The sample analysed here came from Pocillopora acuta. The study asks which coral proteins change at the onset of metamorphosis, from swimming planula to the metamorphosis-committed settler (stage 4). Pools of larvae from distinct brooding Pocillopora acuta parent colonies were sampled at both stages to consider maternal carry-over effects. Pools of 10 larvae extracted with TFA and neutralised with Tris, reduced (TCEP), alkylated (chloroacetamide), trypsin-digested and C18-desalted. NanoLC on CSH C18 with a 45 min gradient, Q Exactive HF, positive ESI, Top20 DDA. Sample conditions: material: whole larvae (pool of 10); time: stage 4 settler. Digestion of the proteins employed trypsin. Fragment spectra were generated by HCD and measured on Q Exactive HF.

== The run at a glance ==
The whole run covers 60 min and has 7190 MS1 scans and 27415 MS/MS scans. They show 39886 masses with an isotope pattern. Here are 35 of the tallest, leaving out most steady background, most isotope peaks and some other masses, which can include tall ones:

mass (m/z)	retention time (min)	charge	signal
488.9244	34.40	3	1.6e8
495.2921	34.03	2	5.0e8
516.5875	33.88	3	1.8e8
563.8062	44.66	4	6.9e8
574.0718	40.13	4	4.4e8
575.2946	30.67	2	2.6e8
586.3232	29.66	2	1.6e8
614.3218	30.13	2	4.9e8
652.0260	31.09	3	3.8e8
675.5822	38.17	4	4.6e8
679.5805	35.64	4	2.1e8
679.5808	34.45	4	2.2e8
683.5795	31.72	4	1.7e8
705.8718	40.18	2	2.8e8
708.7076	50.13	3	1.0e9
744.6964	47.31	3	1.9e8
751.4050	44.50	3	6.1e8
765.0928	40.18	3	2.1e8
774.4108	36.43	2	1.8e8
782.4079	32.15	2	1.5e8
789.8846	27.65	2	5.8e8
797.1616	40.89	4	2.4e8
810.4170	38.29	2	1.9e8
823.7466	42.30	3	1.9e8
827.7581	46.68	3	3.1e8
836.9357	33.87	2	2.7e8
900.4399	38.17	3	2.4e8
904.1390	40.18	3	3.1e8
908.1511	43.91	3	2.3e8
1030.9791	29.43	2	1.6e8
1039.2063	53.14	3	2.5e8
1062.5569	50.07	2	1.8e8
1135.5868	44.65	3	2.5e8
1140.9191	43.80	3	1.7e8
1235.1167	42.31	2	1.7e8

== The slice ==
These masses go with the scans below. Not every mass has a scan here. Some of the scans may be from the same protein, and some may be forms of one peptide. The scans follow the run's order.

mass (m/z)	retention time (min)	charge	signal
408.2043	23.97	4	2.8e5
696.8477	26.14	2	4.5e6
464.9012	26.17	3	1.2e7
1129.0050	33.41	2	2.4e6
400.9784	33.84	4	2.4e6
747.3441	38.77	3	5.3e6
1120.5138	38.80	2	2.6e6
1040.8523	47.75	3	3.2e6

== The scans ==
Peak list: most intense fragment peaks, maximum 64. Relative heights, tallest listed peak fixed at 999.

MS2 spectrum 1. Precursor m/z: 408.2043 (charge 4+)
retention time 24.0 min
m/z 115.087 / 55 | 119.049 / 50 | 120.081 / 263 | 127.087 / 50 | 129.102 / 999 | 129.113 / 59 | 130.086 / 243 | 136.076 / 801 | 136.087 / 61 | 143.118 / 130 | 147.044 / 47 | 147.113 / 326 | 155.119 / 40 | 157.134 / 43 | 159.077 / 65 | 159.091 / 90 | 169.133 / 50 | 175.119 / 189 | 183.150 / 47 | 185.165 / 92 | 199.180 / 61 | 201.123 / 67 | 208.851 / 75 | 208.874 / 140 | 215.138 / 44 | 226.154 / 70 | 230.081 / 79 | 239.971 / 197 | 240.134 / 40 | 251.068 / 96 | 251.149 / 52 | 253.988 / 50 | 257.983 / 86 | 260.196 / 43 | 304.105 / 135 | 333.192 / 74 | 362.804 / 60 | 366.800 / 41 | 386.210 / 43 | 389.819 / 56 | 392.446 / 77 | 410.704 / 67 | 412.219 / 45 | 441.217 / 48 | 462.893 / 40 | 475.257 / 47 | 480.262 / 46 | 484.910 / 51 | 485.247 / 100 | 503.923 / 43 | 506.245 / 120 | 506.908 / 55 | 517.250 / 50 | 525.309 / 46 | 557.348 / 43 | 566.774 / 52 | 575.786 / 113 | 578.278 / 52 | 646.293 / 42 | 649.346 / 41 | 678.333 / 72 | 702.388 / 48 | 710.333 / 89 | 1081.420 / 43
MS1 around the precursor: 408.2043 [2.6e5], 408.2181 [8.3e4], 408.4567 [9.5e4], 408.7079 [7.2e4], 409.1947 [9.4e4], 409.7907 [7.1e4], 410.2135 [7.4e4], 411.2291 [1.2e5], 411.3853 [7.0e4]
Leading candidate: IPKEEYM(ox)DKFWK
Confidence: fairly high, 85%
Close rivals: another sequence or form (very low, 15%)
Marked peaks: {"y1": 147.11, "y2": 333.19, "y3": 480.26, "y7++": 517.25, "y9++": 646.29, "y10++": 710.33, "y11+++": 506.25, "b9++": 575.79, "y1-H2O": 129.10, "y1-NH3": 130.09, "y7-CH4SO++": 485.25, "y10-CH4SO++": 678.33, "b9-H2O++": 566.77, "a2": 183.15, "F immonium": 120.08, "Y immonium": 136.08, "W immonium": 159.09}

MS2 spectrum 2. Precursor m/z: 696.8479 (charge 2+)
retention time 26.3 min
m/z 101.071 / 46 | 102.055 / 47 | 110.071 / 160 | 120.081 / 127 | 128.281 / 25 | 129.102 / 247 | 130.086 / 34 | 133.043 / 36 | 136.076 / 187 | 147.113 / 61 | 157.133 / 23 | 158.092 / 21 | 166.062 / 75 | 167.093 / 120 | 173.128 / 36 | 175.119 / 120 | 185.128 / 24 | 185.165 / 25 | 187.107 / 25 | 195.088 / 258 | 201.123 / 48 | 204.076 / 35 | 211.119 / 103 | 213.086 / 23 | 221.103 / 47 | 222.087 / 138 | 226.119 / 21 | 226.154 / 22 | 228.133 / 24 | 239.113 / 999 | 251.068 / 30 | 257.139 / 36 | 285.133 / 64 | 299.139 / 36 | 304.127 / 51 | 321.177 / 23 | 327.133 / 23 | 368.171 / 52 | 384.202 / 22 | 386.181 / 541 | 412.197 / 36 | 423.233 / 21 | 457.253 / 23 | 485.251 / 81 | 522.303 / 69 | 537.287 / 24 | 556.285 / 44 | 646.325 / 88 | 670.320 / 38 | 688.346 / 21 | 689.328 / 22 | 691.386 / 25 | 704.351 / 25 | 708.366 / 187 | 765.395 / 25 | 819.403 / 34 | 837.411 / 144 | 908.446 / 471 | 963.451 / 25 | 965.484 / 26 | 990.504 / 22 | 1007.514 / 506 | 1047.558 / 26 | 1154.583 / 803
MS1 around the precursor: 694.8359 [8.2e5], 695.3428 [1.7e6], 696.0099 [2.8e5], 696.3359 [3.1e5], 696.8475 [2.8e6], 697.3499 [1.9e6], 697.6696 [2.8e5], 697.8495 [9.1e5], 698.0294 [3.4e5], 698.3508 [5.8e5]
Leading candidate: THFVAEGEVTFR
Confidence: high, 99%
Marked peaks: {"y1": 175.12, "y3": 423.23, "y4": 522.30, "y6": 708.37, "y7": 837.41, "y8": 908.45, "y9": 1007.51, "y10": 1154.58, "y11++": 646.33, "b2": 239.11, "b3": 386.18, "b4": 485.25, "b5": 556.29, "y1-NH3": 158.09, "y7-H2O": 819.40, "b2-H2O": 221.10, "b3-H2O": 368.17, "a2": 211.12, "a4": 457.25, "internal VT-CO": 173.13, "internal VT": 201.12, "internal HF-CO": 257.14, "internal HF": 285.13, "internal HFV": 384.20, "E immonium": 102.06, "H immonium": 110.07, "F immonium": 120.08}

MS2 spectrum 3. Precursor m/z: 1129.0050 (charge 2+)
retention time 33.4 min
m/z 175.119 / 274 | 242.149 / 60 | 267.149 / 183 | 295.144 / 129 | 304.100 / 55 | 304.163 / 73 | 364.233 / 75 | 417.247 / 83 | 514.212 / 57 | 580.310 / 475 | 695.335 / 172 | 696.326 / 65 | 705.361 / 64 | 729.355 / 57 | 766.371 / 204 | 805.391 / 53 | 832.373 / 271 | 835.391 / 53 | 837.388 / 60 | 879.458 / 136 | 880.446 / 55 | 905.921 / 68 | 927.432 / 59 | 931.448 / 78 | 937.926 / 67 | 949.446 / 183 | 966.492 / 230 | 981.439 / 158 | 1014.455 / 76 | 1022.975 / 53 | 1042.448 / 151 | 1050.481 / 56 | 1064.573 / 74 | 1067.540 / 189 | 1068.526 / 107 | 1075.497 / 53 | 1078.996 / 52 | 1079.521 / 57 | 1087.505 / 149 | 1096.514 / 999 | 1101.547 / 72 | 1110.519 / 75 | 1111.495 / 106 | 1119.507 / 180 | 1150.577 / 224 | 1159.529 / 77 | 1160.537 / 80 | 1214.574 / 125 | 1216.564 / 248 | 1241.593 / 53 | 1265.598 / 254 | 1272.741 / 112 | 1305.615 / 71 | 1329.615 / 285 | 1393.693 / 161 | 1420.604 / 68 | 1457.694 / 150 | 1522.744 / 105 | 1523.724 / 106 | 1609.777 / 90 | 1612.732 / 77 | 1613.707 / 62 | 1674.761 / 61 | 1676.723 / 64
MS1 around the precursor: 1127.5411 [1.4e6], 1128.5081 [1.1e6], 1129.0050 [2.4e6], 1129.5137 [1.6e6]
Leading candidate: FFSSNSEKDM(ox)TSLADYLER at M+1
Confidence: high, 99%
Marked peaks: {"y1": 175.12, "y2": 304.16, "y3": 417.25, "y4": 580.31, "y5": 695.34, "y6": 766.37, "y7": 879.46, "y8": 966.49, "y9": 1067.54, "y10": 1214.57, "y11": 1329.62, "y12": 1457.69, "y12++": 729.36, "y14++": 837.39, "y16++": 937.93, "y17++": 981.44, "b2": 295.14, "b8": 927.43, "b9": 1042.45, "b15": 1676.72, "y10-CH4SO": 1150.58, "y11-CH4SO": 1265.60, "y12-CH4SO": 1393.69, "y13-CH4SO": 1522.74, "y14-CH4SO": 1609.78, "y14-CH4SO++": 805.39, "y16-CH4SO++": 905.92, "y17-CH4SO++": 949.45, "a2": 267.15, "a9": 1014.46, "p-CH4SO++": 1096.51, "p-H2O++": 1119.51}

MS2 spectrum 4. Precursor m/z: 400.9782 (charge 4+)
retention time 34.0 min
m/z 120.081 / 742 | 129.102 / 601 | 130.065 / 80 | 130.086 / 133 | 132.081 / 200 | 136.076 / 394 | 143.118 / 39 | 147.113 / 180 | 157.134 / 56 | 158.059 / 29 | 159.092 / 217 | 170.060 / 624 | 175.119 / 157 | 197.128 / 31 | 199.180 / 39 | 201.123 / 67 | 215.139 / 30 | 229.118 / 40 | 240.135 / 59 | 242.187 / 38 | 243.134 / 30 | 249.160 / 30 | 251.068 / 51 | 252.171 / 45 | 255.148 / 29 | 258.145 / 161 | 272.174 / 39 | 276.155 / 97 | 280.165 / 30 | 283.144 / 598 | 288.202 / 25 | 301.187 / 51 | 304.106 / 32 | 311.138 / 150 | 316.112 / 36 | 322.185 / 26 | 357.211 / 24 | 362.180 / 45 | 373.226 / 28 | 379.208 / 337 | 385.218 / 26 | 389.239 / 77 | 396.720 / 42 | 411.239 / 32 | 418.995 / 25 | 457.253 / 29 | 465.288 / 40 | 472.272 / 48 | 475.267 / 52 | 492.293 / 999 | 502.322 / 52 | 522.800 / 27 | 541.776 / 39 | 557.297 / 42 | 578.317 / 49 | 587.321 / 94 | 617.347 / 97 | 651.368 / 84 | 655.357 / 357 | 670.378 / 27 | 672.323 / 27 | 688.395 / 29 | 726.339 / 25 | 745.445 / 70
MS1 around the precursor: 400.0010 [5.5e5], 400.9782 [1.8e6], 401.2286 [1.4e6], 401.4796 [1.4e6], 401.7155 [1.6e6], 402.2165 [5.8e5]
Leading candidate: WLKEDALKDLIEK
Confidence: high, 99%
Marked peaks: {"y1": 147.11, "y2": 276.16, "y3": 389.24, "y4": 502.32, "y5": 617.35, "y6": 745.45, "y6++": 373.23, "y8++": 465.29, "y9++": 522.80, "y10++": 587.32, "y11++": 651.37, "y12+++": 472.27, "y1-H2O": 129.10, "y1-NH3": 130.09, "y2-H2O": 258.15, "y10-H2O++": 578.32, "b3-NH3": 411.24, "b6-NH3": 726.34, "b9-NH3++": 541.78, "a2": 272.17, "p-NH3++++": 396.72, "internal EDA": 316.11, "internal LKD": 357.21, "W immonium": 159.09}

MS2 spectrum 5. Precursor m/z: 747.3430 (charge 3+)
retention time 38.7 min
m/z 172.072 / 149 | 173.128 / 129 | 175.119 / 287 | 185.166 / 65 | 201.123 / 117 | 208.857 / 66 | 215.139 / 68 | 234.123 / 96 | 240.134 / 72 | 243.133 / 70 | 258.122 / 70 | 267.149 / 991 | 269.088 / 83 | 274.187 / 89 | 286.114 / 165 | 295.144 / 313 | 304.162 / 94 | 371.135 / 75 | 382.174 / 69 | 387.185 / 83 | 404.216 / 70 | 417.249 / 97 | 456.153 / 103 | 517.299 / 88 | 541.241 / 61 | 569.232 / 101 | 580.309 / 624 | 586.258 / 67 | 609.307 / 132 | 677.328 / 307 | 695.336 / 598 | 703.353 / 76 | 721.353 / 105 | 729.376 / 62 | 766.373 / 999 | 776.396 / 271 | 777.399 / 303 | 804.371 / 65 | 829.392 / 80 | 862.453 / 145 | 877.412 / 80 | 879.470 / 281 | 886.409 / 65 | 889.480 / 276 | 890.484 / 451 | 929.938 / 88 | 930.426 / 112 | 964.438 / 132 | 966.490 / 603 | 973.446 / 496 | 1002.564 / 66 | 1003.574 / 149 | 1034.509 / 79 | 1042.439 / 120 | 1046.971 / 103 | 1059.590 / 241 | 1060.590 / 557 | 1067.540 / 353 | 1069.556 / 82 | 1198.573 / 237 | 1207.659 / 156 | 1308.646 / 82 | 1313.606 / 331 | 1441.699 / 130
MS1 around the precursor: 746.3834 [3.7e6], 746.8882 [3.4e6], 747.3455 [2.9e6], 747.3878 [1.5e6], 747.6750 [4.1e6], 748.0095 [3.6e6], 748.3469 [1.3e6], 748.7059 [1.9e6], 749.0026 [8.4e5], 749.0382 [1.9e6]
Leading candidate: FFSSNSEKDMTSLADYLER
Confidence: high, 99%
Marked peaks: {"y1": 175.12, "y2": 304.16, "y3": 417.25, "y4": 580.31, "y5": 695.34, "y6": 766.37, "y8": 966.49, "y9": 1067.54, "y10": 1198.57, "y11": 1313.61, "y12": 1441.70, "y12++": 721.35, "y14++": 829.39, "y15++": 886.41, "y17++": 973.45, "y18++": 1046.97, "b2": 295.14, "b3": 382.17, "b9": 1042.44, "y5-H2O": 677.33, "y15-H2O++": 877.41, "y17-H2O++": 964.44, "a2": 267.15, "internal SL-CO": 173.13, "internal SL": 201.12, "internal LE-CO": 215.14, "internal LE": 243.13, "internal SLAD": 387.19}
Probably mixed in: GNNFGLLVC(cam)LQEK (2+, m/z 746.38): b2 172.07, b3 286.11, y3 404.22, y4 517.30, y6 776.40, y7 889.48, y8 1002.56, y9 1059.59

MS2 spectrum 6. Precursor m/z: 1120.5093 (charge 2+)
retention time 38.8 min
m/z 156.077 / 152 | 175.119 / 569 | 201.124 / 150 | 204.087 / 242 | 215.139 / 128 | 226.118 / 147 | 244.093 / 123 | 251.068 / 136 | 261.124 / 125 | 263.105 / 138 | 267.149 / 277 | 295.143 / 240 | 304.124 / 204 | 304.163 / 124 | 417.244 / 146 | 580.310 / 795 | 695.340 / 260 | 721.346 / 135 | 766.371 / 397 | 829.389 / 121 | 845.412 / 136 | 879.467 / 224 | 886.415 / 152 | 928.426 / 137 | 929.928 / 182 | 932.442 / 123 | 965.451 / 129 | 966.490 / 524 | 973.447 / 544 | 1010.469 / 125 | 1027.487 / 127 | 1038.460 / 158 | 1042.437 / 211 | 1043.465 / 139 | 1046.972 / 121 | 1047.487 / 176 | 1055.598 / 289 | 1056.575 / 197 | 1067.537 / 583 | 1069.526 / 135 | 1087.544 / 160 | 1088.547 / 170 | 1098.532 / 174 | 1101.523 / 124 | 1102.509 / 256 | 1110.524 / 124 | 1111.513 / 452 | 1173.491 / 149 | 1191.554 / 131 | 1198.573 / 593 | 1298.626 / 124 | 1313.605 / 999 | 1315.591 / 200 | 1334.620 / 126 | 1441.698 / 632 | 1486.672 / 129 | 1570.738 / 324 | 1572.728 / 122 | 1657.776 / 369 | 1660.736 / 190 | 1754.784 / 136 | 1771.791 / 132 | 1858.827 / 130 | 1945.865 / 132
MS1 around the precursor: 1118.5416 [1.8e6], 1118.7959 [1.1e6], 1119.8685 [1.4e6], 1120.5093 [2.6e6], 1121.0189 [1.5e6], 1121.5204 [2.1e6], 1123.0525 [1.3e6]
Same neutral mass as scan 5, at another charge and at about the same time. Shared peaks include scan 5's y10, y11, y12, y12++, y14++, y15++, y17++ and y18++.
Leading candidate: FFSSNSEKDMTSLADYLER
Confidence: high, 99%
Marked peaks: {"y1": 175.12, "y2": 304.16, "y3": 417.24, "y4": 580.31, "y5": 695.34, "y6": 766.37, "y7": 879.47, "y8": 966.49, "y9": 1067.54, "y10": 1198.57, "y11": 1313.61, "y12": 1441.70, "y12++": 721.35, "y13": 1570.74, "y14": 1657.78, "y14++": 829.39, "y15": 1771.79, "y15++": 886.42, "y16": 1858.83, "y16++": 929.93, "y17": 1945.87, "y17++": 973.45, "y18++": 1046.97, "b2": 295.14, "b9": 1042.44, "b10": 1173.49, "b15": 1660.74, "y15-NH3": 1754.78, "y18-NH3++": 1038.46, "a2": 267.15, "p-H2O++": 1111.51, "internal SL": 201.12}

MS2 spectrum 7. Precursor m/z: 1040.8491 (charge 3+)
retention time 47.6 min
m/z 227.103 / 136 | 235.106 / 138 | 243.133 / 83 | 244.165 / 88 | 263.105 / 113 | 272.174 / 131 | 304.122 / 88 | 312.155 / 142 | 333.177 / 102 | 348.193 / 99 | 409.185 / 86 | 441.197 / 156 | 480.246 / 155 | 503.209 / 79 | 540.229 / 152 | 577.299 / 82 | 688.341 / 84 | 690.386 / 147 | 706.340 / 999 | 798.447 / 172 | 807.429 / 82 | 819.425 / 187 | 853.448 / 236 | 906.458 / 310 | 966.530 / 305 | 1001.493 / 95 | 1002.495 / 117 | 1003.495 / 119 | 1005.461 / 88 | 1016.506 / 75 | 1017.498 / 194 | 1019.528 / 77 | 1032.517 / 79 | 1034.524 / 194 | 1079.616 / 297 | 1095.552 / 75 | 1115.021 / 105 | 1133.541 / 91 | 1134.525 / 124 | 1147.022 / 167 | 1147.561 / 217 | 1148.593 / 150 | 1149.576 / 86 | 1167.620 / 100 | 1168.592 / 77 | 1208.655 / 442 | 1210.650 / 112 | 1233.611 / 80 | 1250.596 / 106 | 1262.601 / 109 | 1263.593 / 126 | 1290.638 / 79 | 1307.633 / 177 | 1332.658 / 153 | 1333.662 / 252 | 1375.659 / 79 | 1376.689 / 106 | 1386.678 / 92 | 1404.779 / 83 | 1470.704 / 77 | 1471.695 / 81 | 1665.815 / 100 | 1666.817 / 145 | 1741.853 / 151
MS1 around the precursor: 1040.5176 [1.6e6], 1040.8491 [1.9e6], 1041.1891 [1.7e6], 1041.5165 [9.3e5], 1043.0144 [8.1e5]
Leading candidate: KGYEVLYLIEPVDEYC(cam)IQSLPEFEGK at M+2
Confidence: high, 99%
Marked peaks: {"y3": 333.18, "y4": 480.25, "y6": 706.34, "y7": 819.43, "y8": 906.46, "y9": 1034.52, "y11": 1307.63, "y12": 1470.70, "b5": 577.30, "b6": 690.39, "b7": 853.45, "b8": 966.53, "b9": 1079.62, "b10": 1208.66, "b12": 1404.78, "y9-H2O": 1016.51, "y9-NH3": 1017.50, "y23-H2O++": 1376.69, "internal EP": 227.10, "internal IE": 243.13, "internal PVD": 312.16, "internal EPVD": 441.20}

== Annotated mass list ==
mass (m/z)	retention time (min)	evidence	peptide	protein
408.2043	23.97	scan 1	IPKEEYM(ox)DKFWK	Histidine kinase/HSP90-like ATPase domain-containing protein (A0A3M6TBK7)
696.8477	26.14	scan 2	THFVAEGEVTFR	Histidine kinase/HSP90-like ATPase domain-containing protein (A0A3M6TBK7)
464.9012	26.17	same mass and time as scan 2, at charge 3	THFVAEGEVTFR	Histidine kinase/HSP90-like ATPase domain-containing protein (A0A3M6TBK7)
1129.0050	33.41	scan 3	FFSSNSEKDM(ox)TSLADYLER at M+1	Histidine kinase/HSP90-like ATPase domain-containing protein (A0A3M6TBK7)
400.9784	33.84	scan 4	WLKEDALKDLIEK	Histidine kinase/HSP90-like ATPase domain-containing protein (A0A3M6TBK7)
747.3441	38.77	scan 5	FFSSNSEKDMTSLADYLER	Histidine kinase/HSP90-like ATPase domain-containing protein (A0A3M6TBK7)
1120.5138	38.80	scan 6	FFSSNSEKDMTSLADYLER	Histidine kinase/HSP90-like ATPase domain-containing protein (A0A3M6TBK7)
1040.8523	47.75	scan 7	KGYEVLYLIEPVDEYC(cam)IQSLPEFEGK at M+2	Histidine kinase/HSP90-like ATPase domain-containing protein (A0A3M6TBK7)

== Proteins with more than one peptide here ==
- Scans 1, 2, 3, 4, 5, 6 and 7: 5 peptides of Histidine kinase/HSP90-like ATPase domain-containing protein (pdam_00012456, A0A3M6TBK7, Pocillopora damicornis). These scans cover residues 417-428, 518-529, 568-586, 617-642 and 678-690 of its 883 residues.